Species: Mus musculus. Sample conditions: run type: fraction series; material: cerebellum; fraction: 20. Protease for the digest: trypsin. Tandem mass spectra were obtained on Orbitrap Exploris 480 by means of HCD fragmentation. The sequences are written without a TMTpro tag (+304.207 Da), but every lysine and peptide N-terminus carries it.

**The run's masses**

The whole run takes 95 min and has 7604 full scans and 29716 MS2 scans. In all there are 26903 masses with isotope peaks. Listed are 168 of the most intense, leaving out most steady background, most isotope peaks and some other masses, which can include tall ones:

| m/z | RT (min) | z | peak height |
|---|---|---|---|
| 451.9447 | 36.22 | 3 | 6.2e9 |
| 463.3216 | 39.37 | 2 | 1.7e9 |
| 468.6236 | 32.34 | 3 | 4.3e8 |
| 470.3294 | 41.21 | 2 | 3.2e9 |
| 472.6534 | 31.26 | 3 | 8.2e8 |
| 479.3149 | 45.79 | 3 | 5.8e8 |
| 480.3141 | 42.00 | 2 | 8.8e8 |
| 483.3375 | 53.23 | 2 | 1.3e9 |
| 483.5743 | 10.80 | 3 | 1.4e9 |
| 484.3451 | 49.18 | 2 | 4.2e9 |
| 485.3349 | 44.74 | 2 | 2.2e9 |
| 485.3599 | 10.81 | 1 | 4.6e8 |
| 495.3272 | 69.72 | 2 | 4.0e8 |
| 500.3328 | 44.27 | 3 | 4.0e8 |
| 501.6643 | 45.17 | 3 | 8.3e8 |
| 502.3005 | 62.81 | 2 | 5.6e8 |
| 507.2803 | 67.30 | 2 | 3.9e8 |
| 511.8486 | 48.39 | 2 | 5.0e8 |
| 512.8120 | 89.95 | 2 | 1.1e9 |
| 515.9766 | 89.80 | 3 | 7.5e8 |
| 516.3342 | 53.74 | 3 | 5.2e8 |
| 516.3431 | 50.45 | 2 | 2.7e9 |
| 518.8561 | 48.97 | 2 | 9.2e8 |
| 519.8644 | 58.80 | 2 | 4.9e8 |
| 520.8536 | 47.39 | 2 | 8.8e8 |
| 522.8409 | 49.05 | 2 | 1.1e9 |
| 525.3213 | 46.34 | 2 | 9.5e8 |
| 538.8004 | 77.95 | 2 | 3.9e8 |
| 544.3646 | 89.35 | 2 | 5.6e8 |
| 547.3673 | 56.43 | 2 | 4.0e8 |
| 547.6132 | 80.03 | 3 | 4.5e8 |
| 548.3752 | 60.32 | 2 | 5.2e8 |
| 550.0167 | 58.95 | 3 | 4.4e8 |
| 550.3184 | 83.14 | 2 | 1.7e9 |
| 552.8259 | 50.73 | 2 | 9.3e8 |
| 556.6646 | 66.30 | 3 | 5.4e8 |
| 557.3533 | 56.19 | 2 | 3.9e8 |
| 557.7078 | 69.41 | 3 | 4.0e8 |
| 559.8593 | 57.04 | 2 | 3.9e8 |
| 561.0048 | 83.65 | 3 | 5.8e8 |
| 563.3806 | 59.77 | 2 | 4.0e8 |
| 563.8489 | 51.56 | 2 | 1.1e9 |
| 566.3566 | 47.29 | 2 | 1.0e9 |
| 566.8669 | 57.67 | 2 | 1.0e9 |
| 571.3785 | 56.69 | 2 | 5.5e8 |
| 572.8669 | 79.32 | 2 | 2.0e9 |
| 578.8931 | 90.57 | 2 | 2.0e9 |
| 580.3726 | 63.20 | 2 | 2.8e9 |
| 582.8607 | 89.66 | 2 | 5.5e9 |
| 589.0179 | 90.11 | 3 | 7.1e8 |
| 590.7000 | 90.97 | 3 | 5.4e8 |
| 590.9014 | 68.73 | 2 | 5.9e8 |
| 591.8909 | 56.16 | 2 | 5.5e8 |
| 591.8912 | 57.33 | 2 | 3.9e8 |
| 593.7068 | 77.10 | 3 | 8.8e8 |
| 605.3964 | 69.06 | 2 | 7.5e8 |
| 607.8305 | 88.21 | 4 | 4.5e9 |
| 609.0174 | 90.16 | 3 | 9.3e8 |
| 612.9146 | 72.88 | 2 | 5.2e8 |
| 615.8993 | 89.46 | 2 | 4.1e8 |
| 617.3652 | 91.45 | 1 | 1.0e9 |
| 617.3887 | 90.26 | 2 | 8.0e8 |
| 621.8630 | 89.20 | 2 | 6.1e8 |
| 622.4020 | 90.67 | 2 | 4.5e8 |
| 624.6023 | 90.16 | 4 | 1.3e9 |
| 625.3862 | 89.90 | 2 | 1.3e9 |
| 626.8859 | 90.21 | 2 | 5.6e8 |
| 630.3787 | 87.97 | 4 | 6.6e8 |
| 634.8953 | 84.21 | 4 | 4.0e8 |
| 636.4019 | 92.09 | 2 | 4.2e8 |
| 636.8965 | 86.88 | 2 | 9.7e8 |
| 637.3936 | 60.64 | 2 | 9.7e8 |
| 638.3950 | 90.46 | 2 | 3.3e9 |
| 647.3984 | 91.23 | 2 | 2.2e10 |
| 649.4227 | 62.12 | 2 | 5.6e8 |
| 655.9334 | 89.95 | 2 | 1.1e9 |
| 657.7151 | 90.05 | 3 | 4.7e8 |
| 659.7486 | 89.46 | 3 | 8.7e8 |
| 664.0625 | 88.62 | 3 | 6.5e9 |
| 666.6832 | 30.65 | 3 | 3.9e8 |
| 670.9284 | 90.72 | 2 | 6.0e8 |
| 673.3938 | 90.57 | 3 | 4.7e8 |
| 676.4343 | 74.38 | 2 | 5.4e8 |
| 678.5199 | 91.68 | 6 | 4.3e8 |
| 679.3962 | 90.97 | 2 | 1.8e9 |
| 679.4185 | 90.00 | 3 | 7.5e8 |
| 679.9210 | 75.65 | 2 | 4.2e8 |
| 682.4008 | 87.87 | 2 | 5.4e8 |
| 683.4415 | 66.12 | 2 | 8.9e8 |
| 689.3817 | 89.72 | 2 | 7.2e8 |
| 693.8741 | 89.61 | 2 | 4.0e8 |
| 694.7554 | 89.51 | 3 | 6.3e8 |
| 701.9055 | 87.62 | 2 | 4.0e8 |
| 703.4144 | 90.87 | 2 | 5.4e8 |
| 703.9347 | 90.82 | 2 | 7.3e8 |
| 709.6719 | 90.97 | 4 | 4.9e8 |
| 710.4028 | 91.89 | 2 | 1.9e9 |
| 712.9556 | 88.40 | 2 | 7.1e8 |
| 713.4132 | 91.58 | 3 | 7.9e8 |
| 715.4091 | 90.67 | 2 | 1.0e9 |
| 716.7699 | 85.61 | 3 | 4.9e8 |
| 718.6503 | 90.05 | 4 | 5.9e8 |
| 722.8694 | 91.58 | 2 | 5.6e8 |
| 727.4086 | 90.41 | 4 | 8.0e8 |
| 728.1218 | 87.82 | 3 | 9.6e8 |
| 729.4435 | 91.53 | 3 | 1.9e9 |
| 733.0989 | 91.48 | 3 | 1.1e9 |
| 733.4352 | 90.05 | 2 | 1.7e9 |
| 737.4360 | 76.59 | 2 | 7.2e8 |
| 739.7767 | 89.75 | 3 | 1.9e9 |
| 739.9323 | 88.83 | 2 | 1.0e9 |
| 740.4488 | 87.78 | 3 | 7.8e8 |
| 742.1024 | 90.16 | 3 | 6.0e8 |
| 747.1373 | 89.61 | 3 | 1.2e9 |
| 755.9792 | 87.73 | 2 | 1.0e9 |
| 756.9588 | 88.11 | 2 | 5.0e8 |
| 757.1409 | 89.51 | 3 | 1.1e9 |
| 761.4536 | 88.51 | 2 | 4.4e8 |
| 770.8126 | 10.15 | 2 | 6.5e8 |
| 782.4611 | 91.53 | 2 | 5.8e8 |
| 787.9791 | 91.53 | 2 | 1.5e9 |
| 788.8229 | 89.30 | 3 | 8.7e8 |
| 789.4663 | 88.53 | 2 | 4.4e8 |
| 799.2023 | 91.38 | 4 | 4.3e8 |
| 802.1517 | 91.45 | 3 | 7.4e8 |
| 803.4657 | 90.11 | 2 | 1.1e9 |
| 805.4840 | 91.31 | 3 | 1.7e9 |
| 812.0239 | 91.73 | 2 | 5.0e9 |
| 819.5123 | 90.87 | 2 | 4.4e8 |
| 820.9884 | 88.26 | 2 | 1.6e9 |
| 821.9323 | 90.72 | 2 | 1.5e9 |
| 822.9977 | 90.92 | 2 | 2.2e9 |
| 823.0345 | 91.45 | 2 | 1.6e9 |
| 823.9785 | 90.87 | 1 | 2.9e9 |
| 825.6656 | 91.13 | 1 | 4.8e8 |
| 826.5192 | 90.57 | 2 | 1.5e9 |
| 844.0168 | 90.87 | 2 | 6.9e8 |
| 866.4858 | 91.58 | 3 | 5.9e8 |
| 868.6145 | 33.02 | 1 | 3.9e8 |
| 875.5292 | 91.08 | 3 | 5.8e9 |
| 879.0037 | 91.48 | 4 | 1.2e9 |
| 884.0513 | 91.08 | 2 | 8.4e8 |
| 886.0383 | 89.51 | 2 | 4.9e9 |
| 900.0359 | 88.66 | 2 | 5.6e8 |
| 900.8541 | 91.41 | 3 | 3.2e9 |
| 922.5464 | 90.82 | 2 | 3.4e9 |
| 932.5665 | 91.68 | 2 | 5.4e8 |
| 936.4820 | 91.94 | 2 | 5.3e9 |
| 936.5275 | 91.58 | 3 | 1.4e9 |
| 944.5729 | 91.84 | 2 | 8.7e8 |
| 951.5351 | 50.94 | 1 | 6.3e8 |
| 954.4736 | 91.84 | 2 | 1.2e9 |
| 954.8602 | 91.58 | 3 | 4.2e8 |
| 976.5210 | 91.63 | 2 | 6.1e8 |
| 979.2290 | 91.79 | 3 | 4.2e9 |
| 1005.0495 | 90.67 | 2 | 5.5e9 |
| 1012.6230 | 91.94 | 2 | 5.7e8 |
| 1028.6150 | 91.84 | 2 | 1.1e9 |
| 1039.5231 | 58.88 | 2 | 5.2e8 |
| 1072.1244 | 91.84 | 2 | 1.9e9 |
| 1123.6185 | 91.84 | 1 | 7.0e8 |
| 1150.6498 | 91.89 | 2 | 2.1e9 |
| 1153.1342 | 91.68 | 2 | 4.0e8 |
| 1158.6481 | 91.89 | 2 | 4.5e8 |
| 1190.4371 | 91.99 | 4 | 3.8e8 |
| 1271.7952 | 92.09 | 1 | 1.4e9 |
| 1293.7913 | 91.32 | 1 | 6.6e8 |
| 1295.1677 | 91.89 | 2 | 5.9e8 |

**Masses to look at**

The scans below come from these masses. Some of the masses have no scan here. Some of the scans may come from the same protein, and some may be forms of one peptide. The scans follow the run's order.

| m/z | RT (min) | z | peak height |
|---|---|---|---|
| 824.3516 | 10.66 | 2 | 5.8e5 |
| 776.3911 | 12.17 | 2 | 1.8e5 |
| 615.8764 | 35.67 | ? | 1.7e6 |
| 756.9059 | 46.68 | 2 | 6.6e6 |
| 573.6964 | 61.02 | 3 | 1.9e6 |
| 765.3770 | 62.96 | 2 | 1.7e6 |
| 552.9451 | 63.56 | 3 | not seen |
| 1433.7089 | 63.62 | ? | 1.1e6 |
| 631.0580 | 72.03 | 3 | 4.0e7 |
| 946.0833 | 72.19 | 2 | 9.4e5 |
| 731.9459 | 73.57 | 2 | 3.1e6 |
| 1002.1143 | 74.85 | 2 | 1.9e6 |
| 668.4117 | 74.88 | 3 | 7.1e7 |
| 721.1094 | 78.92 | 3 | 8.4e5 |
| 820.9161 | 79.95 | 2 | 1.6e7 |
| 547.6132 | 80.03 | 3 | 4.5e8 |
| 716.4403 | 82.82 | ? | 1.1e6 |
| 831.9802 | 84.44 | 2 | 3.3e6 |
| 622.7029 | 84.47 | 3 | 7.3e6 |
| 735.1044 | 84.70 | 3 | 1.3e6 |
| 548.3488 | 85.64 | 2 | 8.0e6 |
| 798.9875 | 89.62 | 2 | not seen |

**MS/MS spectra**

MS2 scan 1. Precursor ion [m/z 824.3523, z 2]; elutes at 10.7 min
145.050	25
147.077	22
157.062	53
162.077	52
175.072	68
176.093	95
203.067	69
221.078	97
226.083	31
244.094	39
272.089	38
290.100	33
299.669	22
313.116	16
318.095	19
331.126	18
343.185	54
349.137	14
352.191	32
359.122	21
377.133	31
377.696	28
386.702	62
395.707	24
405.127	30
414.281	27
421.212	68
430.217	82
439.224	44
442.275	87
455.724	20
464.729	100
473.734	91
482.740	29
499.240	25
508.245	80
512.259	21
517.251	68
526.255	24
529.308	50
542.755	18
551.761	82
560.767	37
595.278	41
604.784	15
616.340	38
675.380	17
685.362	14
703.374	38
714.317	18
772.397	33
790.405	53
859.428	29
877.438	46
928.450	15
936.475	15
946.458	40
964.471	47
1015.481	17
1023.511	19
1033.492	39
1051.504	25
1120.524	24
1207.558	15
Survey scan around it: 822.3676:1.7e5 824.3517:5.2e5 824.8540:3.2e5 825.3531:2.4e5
Peak identities:
147.077  internal-SS-CO
157.062  internal-SS-H2O
175.072  internal-SS
203.067  y2-H2O
221.078  y2
272.089  internal-SSD-H2O
290.100  internal-SSD
318.095  y3-H2O
349.137  internal-SSSS
377.133  internal-SSSD
405.127  y4-H2O
414.281  a1
442.275  b1
473.734  b7-H2O++
482.740  b7++
517.251  b8-H2O++
526.255  b8++
529.308  b2
560.767  b9-H2O++
616.340  b3
675.380  a4
685.362  b4-H2O
703.374  b4
714.317  b12++
772.397  b5-H2O
790.405  b5
859.428  b6-H2O
877.438  b6
936.475  a7
946.458  b7-H2O
964.471  b7
1023.511  a8
1033.492  b8-H2O
1051.504  b8
1120.524  b9-H2O
1207.558  b10-H2O
Top candidate: HSSSSSSSSSSDSD [near certain]

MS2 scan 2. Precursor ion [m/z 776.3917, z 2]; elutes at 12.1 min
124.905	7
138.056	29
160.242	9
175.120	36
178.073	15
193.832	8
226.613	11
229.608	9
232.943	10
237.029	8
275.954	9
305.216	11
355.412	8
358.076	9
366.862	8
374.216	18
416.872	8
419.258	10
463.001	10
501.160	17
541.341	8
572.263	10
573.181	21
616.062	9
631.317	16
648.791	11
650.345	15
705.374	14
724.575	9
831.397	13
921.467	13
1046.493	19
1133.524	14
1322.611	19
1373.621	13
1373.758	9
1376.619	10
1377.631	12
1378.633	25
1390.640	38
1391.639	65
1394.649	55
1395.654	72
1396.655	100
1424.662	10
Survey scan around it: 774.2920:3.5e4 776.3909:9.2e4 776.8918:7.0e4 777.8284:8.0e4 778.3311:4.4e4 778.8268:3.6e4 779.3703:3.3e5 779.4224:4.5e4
Peak identities:
175.120  y1
305.216  intact tag
374.216  y3
419.258  b1
631.317  y5
650.345  b4
831.397  y7
921.467  b7
1046.493  y10
1133.524  y11
Top candidate: NSGSAAEQEQAR [near certain]

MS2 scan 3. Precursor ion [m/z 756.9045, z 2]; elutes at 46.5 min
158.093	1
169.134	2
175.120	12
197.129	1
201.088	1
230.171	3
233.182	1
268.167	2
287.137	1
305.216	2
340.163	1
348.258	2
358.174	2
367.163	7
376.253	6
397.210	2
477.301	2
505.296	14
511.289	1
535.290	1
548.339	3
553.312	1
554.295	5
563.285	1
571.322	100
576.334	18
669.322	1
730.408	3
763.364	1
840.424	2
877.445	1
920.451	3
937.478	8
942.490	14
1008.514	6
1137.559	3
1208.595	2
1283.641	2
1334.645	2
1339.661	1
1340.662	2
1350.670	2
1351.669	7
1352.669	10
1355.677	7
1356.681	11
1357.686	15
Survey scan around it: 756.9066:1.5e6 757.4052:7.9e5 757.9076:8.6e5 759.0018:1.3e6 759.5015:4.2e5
Peak identities:
158.093  y1-NH3
169.134  internal-PV-CO
175.120  y1
197.129  internal-PV
201.088  internal-EA
268.167  internal-PVA
287.137  y2-NH3
305.216  intact tag
348.258  a1
358.174  y3-NH3
367.163  internal-PGPD
376.253  b1
397.210  internal-PVAE
477.301  a2
505.296  b2
548.339  a3
553.312  y5-H2O
554.295  y5-NH3
563.285  internal-PGPDPV
571.322  y5
576.334  b3
669.322  y6-NH3
730.408  b5
840.424  y8
920.451  y9-NH3
937.478  y9
942.490  b7
1008.514  y10
1137.559  y11
Top candidate: AEAPGPDPVAER [near certain]

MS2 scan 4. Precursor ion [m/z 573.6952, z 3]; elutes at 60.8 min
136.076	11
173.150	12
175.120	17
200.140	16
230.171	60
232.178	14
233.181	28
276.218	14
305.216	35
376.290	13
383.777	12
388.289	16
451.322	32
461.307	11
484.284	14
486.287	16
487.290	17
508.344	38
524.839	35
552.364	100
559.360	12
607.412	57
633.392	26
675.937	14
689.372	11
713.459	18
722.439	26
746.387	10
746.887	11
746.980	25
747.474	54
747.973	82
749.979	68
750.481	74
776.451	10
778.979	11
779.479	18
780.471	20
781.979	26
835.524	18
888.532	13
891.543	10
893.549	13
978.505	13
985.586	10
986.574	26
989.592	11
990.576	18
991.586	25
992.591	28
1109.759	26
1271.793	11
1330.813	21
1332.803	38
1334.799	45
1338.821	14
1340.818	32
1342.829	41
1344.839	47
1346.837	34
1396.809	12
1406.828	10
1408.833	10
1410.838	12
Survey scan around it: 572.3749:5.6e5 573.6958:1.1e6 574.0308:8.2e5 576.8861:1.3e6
Peak identities:
305.216  intact tag
451.322  y1
508.344  y2
552.364  p-CH4SO+++
607.412  y3
722.439  y4
835.524  y5
Top candidate: M(ox)KLDVGK [very likely]

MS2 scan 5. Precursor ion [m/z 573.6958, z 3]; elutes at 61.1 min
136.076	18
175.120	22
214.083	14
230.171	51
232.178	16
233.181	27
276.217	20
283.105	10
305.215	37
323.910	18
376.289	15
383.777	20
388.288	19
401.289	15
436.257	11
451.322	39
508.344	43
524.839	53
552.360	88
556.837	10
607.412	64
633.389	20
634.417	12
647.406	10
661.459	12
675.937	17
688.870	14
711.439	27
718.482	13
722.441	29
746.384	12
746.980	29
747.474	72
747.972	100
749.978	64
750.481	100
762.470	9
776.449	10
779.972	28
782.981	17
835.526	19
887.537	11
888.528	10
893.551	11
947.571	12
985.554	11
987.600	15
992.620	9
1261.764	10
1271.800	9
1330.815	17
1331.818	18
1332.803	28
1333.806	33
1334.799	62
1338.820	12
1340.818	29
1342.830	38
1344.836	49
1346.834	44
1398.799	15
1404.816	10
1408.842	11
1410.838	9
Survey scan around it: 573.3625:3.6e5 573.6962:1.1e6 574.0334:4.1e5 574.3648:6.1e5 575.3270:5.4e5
The same precursor as scan 4 and at about the same time. Recurring here: that scan's y1, y2, y3, y4 and y5.
Peak identities:
305.215  intact tag
451.322  y1
508.344  y2
552.360  p-CH4SO+++
556.837  b4++
607.412  y3
634.417  y6++
722.441  y4
835.526  y5
Top candidate: M(ox)KLDVGK [very likely]

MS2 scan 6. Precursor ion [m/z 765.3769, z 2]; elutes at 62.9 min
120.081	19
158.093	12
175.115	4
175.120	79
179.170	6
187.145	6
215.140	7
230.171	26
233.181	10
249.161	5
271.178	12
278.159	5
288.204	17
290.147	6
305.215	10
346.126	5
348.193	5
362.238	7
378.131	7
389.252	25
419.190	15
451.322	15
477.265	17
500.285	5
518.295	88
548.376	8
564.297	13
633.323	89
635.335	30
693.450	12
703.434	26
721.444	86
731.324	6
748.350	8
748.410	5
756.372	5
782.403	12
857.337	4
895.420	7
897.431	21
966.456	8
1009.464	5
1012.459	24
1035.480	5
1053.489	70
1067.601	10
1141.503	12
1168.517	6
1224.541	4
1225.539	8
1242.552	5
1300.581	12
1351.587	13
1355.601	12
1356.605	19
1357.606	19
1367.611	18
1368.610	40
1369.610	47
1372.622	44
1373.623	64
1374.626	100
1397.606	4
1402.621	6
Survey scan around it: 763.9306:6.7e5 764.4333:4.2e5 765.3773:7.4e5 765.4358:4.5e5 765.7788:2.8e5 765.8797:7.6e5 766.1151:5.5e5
Peak identities:
120.081  immonium F
158.093  y1-NH3
175.120  y1
187.145  internal-TL-CO
215.140  internal-TL
271.178  y2-NH3
288.204  y2
305.215  intact tag
346.126  internal-DET
362.238  b1
378.131  internal-FDD
389.252  y3
477.265  b2
500.285  y4-H2O
518.295  y4
564.297  b3
633.323  y5
635.335  b4
731.324  y6-NH3
748.350  y6
756.372  p-H2O++
782.403  b5
895.420  y7
897.431  b6
966.456  y8
1012.459  b7
1035.480  y9-H2O
1053.489  y9
1141.503  b8
1168.517  y10
1224.541  b9-H2O
1242.552  b9
Top candidate: GDSAFDDETLR [near certain]

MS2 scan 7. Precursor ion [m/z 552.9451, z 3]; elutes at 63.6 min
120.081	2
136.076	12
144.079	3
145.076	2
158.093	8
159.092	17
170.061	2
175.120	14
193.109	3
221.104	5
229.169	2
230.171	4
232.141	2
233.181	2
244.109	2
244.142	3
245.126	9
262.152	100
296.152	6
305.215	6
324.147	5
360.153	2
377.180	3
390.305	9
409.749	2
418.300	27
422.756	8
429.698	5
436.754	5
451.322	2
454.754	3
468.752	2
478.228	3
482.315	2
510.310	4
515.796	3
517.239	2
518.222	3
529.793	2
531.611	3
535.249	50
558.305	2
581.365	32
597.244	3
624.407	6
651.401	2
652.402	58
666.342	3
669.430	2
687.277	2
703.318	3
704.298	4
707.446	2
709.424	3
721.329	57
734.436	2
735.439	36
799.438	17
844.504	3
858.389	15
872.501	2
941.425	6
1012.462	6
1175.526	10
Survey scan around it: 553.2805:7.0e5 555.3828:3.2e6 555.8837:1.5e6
Peak identities:
136.076  immonium Y
158.093  y1-NH3
159.092  immonium W
175.120  y1
244.109  internal-WG
244.142  y2-H2O
245.126  y2-NH3
262.152  y2
296.152  internal-HW-CO
305.215  intact tag
324.147  internal-HW
360.153  y3-NH3
377.180  y3
390.305  a1
418.300  b1
429.698  y7++
468.752  b5++
478.228  y4
517.239  y5-H2O
518.222  y5-NH3
531.611  p-CH4SO+++
535.249  y5
581.365  b2
624.407  a3
652.402  b3
703.318  y6-H2O
704.298  y6-NH3
721.329  y6
735.439  b4-CH4SO
799.438  b4
858.389  y7
872.501  b5-CH4SO
941.425  y8-CH4SO
1012.462  y9-CH4SO
1175.526  y10-CH4SO
Top candidate: IYAM(ox)HWGTDSR [near certain]

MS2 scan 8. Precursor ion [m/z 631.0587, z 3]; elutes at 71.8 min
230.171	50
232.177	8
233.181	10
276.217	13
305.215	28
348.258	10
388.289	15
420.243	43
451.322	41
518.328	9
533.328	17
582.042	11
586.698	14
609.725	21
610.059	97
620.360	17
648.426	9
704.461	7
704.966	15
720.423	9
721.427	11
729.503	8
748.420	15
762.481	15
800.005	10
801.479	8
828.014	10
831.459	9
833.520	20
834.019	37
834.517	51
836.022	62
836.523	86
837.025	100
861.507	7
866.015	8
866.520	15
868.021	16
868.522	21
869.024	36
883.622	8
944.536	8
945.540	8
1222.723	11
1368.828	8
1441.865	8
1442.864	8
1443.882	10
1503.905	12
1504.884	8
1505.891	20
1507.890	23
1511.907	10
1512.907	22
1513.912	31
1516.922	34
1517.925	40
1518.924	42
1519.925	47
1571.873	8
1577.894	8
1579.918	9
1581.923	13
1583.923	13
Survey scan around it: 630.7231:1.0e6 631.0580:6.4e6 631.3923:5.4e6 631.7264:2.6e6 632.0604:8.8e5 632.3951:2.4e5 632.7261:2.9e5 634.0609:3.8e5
Peak identities:
305.215  intact tag
420.243  b1
451.322  y1
533.328  b2
609.725  p-CH4SO+++
620.360  b3
720.423  a4
748.420  b4
831.459  b5-CH4SO
883.622  y2
944.536  b6-CH4SO
945.540  b6-CH4SO isotope
Top candidate: DLSQM(ox)LKK [very likely]

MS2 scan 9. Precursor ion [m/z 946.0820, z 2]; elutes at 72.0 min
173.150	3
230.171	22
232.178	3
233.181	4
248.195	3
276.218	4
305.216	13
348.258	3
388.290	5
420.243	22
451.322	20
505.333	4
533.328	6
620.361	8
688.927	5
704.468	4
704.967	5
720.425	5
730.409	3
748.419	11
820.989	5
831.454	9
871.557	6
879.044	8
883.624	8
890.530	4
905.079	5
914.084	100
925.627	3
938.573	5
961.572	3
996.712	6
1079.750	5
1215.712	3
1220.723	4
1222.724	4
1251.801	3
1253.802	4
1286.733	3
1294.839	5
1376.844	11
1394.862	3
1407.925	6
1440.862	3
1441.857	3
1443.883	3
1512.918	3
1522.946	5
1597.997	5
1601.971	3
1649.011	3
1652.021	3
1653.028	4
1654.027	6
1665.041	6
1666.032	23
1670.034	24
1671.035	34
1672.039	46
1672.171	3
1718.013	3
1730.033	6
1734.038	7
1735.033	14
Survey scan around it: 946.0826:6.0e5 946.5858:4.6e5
The same neutral mass as scan 8, in a different charge state and at about the same time. Shared peaks include scan 8's b1, b2, b3, b4, y1 and y2.
Peak identities:
305.216  intact tag
420.243  b1
451.322  y1
505.333  a2
533.328  b2
620.361  b3
720.425  a4
730.409  b4-H2O
748.419  b4
831.454  b5-CH4SO
883.624  y2
914.084  p-CH4SO++
996.712  y3
1079.750  y4-CH4SO
1294.839  y6-CH4SO
1376.844  b7-CH4SO
1407.925  y7-CH4SO
Top candidate: DLSQM(ox)LKK [near certain]

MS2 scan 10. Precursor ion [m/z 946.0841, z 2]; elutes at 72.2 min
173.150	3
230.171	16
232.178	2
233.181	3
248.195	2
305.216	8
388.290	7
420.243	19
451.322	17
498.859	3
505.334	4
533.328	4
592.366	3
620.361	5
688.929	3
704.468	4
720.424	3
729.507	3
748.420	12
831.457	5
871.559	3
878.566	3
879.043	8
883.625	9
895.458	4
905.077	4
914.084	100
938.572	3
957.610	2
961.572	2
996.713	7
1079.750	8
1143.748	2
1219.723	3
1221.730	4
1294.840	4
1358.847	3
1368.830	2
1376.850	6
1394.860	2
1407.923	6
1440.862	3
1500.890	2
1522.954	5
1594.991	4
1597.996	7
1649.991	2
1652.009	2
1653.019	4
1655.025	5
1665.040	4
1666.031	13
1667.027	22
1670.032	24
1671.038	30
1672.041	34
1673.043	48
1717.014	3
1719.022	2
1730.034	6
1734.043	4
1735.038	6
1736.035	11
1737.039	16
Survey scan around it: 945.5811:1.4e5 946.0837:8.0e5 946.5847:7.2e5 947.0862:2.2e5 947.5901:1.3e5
The same neutral mass as scan 8, in a different charge state and at about the same time. The peaks in common include that scan's b1, b2, b3, b4, y1 and y2.
Peak identities:
305.216  intact tag
420.243  b1
451.322  y1
505.334  a2
533.328  b2
592.366  a3
620.361  b3
720.424  a4
748.420  b4
831.457  b5-CH4SO
883.625  y2
895.458  b5
914.084  p-CH4SO++
996.713  y3
1079.750  y4-CH4SO
1143.748  y4
1294.840  y6-CH4SO
1358.847  y6
1376.850  b7-CH4SO
1407.923  y7-CH4SO
Top candidate: DLSQM(ox)LKK [near certain]

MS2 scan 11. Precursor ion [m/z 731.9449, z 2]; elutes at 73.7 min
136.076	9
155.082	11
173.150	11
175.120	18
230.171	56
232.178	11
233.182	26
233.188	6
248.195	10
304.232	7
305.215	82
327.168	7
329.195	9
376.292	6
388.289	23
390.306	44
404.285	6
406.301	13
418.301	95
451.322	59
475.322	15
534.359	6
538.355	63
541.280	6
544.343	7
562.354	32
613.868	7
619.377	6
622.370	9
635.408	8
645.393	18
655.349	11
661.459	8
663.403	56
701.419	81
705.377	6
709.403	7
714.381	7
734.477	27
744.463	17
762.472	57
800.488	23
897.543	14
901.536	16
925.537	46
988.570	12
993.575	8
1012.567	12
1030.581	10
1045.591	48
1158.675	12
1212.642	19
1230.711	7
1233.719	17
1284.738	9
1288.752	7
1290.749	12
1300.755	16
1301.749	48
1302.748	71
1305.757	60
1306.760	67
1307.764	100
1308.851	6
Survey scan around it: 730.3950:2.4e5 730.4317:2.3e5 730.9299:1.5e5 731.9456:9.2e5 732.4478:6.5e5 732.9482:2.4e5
Peak identities:
136.076  immonium Y
305.215  intact tag
390.306  a1
418.301  b1
451.322  y1
475.322  b2
534.359  a3
538.355  y2
544.343  b3-H2O
562.354  b3
635.408  a4
645.393  b4-H2O
663.403  b4
701.419  y3
734.477  a5
744.463  b5-H2O
762.472  b5
800.488  y4
897.543  a6
901.536  y5
925.537  b6
988.570  y6
1012.567  b7
1045.591  y7
Top candidate: IGSTVYSK [near certain]

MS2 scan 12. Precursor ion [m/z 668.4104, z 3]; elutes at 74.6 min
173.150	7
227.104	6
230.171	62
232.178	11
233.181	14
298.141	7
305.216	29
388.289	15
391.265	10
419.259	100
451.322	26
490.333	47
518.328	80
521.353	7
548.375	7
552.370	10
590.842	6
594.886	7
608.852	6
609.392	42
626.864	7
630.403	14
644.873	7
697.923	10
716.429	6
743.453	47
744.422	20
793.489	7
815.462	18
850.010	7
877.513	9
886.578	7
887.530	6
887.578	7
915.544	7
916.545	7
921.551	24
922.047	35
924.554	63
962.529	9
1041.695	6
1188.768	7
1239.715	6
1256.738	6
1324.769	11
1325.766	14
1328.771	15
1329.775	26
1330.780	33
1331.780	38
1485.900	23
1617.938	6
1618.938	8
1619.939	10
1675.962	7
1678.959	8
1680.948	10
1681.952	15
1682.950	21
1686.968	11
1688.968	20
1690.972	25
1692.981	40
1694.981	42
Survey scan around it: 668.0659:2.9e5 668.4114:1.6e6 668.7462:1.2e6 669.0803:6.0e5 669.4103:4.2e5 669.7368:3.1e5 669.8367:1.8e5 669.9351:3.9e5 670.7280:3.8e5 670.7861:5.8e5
Peak identities:
298.141  internal-PEA
305.216  intact tag
391.265  a1
419.259  b1
451.322  y1
490.333  a2
518.328  b2
521.353  y4++
552.370  y2
594.886  y5++
609.392  y3
630.403  y6++
697.923  b7++
716.429  a4
743.453  y8++
744.422  b4
815.462  b5
877.513  internal-PEAFK
962.529  b6
1041.695  y4
1188.768  y5
1485.900  y8
Top candidate: NVPEAFKGTK [near certain]

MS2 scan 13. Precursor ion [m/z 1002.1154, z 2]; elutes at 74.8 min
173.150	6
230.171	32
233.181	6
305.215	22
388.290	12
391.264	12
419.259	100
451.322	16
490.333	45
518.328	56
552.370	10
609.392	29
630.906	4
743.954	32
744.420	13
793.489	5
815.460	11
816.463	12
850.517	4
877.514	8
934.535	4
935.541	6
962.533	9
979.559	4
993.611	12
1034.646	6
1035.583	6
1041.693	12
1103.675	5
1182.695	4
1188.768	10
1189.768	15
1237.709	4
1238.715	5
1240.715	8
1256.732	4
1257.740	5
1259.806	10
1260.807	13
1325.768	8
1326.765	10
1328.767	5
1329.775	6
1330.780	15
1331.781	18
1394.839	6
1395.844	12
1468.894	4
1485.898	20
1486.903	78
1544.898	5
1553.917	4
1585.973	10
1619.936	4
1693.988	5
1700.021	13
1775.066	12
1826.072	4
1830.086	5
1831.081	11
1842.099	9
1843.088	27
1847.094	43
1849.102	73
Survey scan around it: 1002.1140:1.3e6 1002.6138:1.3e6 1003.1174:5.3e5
Same neutral mass as scan 12, in a different charge state and at about the same time. Recurring here: that scan's b5, b6, y1, y2, y3, y4, y5 and y8.
Peak identities:
305.215  intact tag
391.264  a1
419.259  b1
451.322  y1
490.333  a2
518.328  b2
552.370  y2
609.392  y3
744.420  b4
815.460  b5
877.514  internal-PEAFK
934.535  a6
962.533  b6
1041.693  y4
1188.768  y5
1259.806  y6
1260.807  y6 isotope
1394.839  b7
1485.898  y8
Top candidate: NVPEAFKGTK [near certain]

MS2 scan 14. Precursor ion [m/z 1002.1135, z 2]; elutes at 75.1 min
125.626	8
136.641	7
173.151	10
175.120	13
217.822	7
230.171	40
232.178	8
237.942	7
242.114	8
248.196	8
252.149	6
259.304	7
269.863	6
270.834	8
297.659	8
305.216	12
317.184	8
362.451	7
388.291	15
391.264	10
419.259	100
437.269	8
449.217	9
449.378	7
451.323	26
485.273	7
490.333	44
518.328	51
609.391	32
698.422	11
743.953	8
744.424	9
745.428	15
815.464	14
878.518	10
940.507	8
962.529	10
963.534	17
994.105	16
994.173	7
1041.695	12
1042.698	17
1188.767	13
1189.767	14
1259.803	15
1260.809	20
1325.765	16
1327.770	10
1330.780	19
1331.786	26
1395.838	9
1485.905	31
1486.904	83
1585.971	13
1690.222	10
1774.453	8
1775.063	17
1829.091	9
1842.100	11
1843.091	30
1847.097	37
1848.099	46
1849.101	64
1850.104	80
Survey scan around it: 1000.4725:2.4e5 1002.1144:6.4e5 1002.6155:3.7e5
The same neutral mass as scan 12, in a different charge state and at about the same time. The peaks in common include scan 12's b4, b5, b6, y1, y3, y4, y5 and y8.
Peak identities:
305.216  intact tag
391.264  a1
419.259  b1
451.323  y1
490.333  a2
518.328  b2
609.391  y3
744.424  b4
815.464  b5
962.529  b6
1041.695  y4
1188.767  y5
1189.767  y5 isotope
1259.803  y6
1260.809  y6 isotope
1485.905  y8
Top candidate: NVPEAFKGTK [near certain]

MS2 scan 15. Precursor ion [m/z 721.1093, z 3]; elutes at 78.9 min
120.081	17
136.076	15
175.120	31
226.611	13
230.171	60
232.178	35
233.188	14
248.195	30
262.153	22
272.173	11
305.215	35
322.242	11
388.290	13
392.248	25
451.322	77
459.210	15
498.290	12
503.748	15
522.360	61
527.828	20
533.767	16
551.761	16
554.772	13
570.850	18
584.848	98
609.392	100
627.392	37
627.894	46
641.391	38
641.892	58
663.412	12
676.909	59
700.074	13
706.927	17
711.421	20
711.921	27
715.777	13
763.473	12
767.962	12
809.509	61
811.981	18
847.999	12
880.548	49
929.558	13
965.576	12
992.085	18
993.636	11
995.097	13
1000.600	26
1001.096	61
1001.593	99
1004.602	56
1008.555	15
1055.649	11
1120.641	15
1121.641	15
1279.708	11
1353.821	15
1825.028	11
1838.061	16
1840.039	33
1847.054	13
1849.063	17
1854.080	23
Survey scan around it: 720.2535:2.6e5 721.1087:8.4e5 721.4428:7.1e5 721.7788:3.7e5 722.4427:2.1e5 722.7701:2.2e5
Peak identities:
305.215  intact tag
392.248  b1
451.322  y1
522.360  y2
527.828  b4++
584.848  b5++
609.392  y3
641.391  b6++
641.892  b6++ isotope
676.909  b7++
711.421  b8-H2O++
711.921  b8-H2O++ isotope
767.962  b9-H2O++
809.509  y5
880.548  y6
993.636  y7
Top candidate: SKTENLASLSAK [near certain]

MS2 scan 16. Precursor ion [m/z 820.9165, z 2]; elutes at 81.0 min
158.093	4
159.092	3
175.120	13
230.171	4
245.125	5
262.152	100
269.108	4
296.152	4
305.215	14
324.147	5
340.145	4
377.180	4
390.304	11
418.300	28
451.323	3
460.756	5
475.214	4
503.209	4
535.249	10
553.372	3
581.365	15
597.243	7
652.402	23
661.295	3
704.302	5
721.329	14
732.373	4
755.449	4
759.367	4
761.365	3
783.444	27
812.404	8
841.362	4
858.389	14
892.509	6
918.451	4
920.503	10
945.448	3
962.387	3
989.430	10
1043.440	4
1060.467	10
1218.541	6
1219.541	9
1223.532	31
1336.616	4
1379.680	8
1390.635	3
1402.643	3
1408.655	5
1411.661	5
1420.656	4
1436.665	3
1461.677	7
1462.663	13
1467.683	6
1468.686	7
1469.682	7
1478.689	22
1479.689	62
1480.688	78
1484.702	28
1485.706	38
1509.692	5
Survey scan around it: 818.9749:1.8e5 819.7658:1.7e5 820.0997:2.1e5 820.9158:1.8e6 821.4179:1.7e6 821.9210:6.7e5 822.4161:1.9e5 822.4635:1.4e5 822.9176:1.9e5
Compared with scan 7, the neutral mass is about 16.00 Da lighter. Recurring here: scan 7's b2, b3, y1, y2, y3, y5, y6 and y7. Moved by the same mass, divided by the ion's charge: that scan's b4 to 783.444, b5++ to 460.756.
Peak identities:
158.093  y1-NH3
159.092  immonium W
175.120  y1
245.125  y2-NH3
262.152  y2
269.108  internal-MH
296.152  internal-HW-CO
305.215  intact tag
324.147  internal-HW
340.145  internal-AMH
377.180  y3
390.304  a1
418.300  b1
460.756  b5++
503.209  internal-YAMH
535.249  y5
553.372  a2
581.365  b2
652.402  b3
704.302  y6-NH3
721.329  y6
755.449  a4
783.444  b4
812.404  p-NH3++
841.362  y7-NH3
858.389  y7
892.509  a5
920.503  b5
989.430  y8
1043.440  y9-NH3
1060.467  y9
1223.532  y10
1379.680  b9
Top candidate: IYAMHWGTDSR [near certain]

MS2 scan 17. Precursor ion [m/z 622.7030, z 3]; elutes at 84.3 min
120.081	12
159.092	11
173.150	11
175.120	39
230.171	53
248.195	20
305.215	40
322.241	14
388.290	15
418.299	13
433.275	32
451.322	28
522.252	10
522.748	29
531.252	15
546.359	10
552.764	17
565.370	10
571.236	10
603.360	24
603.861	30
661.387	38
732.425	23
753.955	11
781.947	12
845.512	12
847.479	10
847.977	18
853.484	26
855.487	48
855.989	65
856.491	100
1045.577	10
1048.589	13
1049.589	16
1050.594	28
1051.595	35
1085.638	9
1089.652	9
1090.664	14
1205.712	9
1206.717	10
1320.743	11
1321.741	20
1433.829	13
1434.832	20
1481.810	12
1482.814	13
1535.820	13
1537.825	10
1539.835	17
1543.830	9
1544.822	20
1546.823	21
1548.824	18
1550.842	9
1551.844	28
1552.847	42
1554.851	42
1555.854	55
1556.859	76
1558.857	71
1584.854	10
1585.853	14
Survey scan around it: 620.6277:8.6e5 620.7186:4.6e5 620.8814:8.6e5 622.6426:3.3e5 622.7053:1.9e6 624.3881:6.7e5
Peak identities:
159.092  immonium W
175.120  y1
305.215  intact tag
433.275  b1
546.359  b2
603.360  y7++
603.861  y7++ isotope
661.387  b3
732.425  b4
845.512  b5
1205.712  y7
1206.717  y7 isotope
1320.743  y8
1433.829  y9
1434.832  y9 isotope
Top candidate: QLDALNKNWR [very likely]

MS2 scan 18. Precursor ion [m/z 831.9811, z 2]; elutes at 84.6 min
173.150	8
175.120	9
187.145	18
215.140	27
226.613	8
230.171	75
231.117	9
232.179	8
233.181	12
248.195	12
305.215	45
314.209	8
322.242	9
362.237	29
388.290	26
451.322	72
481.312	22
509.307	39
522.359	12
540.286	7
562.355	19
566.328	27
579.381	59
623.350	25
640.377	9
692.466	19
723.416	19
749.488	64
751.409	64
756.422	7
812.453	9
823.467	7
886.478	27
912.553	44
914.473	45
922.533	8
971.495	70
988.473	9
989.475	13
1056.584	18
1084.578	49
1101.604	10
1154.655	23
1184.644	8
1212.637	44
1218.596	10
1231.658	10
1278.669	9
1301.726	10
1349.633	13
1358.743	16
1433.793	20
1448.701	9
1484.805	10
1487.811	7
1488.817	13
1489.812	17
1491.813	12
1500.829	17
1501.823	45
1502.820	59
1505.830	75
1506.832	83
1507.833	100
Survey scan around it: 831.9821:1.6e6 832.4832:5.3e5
Peak identities:
305.215  intact tag
362.237  b1
451.322  y1
481.312  a2
509.307  b2
562.355  y2-NH3
566.328  b3
579.381  y2
623.350  b4
692.466  y3
723.416  a5
749.488  y4
751.409  b5
823.467  p-NH3++
886.478  a6
912.553  y5
914.473  b6
971.495  b7
1056.584  a8
1084.578  b8
1154.655  y8
1184.644  a9
1212.637  b9
1301.726  y9
Top candidate: GFGGQYGIQK [near certain]

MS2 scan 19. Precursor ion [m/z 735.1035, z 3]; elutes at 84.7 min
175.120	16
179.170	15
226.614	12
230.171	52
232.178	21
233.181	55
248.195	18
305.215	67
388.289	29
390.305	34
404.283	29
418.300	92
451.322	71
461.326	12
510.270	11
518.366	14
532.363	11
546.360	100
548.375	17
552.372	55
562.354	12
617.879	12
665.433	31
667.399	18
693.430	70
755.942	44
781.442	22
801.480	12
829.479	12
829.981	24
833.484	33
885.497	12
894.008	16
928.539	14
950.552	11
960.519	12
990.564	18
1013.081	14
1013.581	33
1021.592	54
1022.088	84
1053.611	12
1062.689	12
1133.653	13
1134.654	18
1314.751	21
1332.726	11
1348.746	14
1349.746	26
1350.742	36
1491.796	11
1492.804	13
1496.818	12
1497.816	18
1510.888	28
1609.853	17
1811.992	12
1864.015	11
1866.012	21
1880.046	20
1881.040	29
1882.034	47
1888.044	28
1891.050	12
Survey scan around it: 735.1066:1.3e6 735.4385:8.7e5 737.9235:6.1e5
Peak identities:
305.215  intact tag
390.305  a1
418.300  b1
451.322  y1
518.366  a2
546.360  b2
552.372  y2
665.433  a3
667.399  y3
693.430  b3
755.942  y8++
781.442  y4
829.479  y9++
990.564  b6
1510.888  y8
Top candidate: LQFPAEKNDTK [near certain]

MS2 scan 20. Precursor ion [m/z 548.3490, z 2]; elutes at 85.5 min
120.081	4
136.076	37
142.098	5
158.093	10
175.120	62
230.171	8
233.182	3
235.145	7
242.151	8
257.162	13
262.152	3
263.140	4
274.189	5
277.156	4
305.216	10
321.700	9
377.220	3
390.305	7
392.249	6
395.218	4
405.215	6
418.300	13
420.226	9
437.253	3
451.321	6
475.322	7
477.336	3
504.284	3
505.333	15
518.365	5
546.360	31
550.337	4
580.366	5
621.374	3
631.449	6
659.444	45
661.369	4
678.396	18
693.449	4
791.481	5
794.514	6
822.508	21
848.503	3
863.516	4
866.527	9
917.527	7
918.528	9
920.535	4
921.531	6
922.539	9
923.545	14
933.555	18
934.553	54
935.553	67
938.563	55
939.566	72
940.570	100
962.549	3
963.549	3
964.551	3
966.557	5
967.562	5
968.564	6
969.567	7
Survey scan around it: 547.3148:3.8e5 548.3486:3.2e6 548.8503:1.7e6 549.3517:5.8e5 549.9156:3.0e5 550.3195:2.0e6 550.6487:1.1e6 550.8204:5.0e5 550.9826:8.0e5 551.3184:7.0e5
Peak identities:
136.076  immonium Y
158.093  y1-NH3
175.120  y1
242.151  internal-GAL
257.162  y2-NH3
274.189  y2
305.216  intact tag
390.305  a1
405.215  internal-GALY
418.300  b1
420.226  y3-NH3
437.253  y3
475.322  b2
518.365  a3
546.360  b3
550.337  y4
621.374  y5
631.449  a4
659.444  b4
661.369  y6-NH3
678.396  y6
794.514  a5
822.508  b5
Top candidate: IGALYVR [near certain]

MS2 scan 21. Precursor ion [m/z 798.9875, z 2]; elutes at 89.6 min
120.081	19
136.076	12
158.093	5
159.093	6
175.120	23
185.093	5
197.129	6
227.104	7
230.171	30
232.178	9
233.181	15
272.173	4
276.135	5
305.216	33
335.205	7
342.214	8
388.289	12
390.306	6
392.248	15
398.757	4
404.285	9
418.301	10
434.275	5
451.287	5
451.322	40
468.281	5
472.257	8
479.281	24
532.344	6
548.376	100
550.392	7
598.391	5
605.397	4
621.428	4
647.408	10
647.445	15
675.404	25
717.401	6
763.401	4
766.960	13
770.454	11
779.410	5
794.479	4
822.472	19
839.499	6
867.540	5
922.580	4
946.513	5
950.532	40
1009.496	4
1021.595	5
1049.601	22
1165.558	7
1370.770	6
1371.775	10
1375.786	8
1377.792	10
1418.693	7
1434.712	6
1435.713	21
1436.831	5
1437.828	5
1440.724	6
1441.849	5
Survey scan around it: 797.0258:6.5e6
Peak identities:
120.081  immonium F
185.093  internal-SP
197.129  internal-PV
276.135  internal-FQ
305.216  intact tag
392.248  b1
451.287  a2
451.322  y1
472.257  internal-PVFQ
479.281  b2
548.376  y2
647.408  a4
647.445  y3
675.404  b4
794.479  a5
822.472  b5
922.580  y5
950.532  b6
1049.601  b7
Top candidate: SSPVFQVPK [near certain]

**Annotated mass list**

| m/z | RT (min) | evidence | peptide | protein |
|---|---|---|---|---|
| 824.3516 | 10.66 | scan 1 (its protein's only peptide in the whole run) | HSSSSSSSSSSDSD | Prr13 (rests on one peptide) |
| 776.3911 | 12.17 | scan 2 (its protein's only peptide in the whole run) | NSGSAAEQEQAR | Cnnm1 (rests on one peptide) |
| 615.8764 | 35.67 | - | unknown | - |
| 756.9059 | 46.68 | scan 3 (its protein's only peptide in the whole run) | AEAPGPDPVAER | Ano8 (rests on one peptide) |
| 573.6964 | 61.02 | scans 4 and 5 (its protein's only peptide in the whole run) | M(ox)KLDVGK | Esyt1 (rests on one peptide) |
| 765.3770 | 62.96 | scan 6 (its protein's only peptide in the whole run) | GDSAFDDETLR | Tulp3 (rests on one peptide) |
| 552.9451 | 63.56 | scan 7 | IYAM(ox)HWGTDSR | Gnb2 (or a close relative) |
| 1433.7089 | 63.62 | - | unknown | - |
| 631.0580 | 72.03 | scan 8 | DLSQM(ox)LKK | Stxbp1 |
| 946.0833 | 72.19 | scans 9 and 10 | DLSQM(ox)LKK | Stxbp1 |
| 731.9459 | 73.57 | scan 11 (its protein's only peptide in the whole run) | IGSTVYSK | Saal1 (rests on one peptide) |
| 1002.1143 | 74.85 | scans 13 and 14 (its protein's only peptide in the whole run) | NVPEAFKGTK | Wbp2 (rests on one peptide) |
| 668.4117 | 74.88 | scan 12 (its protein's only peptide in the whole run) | NVPEAFKGTK | Wbp2 (rests on one peptide) |
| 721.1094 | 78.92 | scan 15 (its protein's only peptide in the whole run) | SKTENLASLSAK | Amer3 (rests on one peptide) |
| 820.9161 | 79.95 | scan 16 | IYAMHWGTDSR | Gnb2 (or a close relative) |
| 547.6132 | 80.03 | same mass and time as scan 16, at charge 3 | IYAMHWGTDSR | Gnb2 (or a close relative) |
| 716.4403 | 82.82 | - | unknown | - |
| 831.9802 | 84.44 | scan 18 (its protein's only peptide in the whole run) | GFGGQYGIQK | Hcls1 (rests on one peptide) |
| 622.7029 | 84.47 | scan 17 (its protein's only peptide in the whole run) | QLDALNKNWR | Akr1a1 (rests on one peptide) |
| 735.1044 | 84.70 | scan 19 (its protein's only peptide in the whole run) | LQFPAEKNDTK | Dnttip2 (rests on one peptide) |
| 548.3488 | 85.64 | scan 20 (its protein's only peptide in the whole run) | IGALYVR | Scly (rests on one peptide) |
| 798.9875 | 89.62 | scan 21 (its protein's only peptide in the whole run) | SSPVFQVPK | Predicted gene, 56451 (A0A338P6I9) (rests on one peptide) |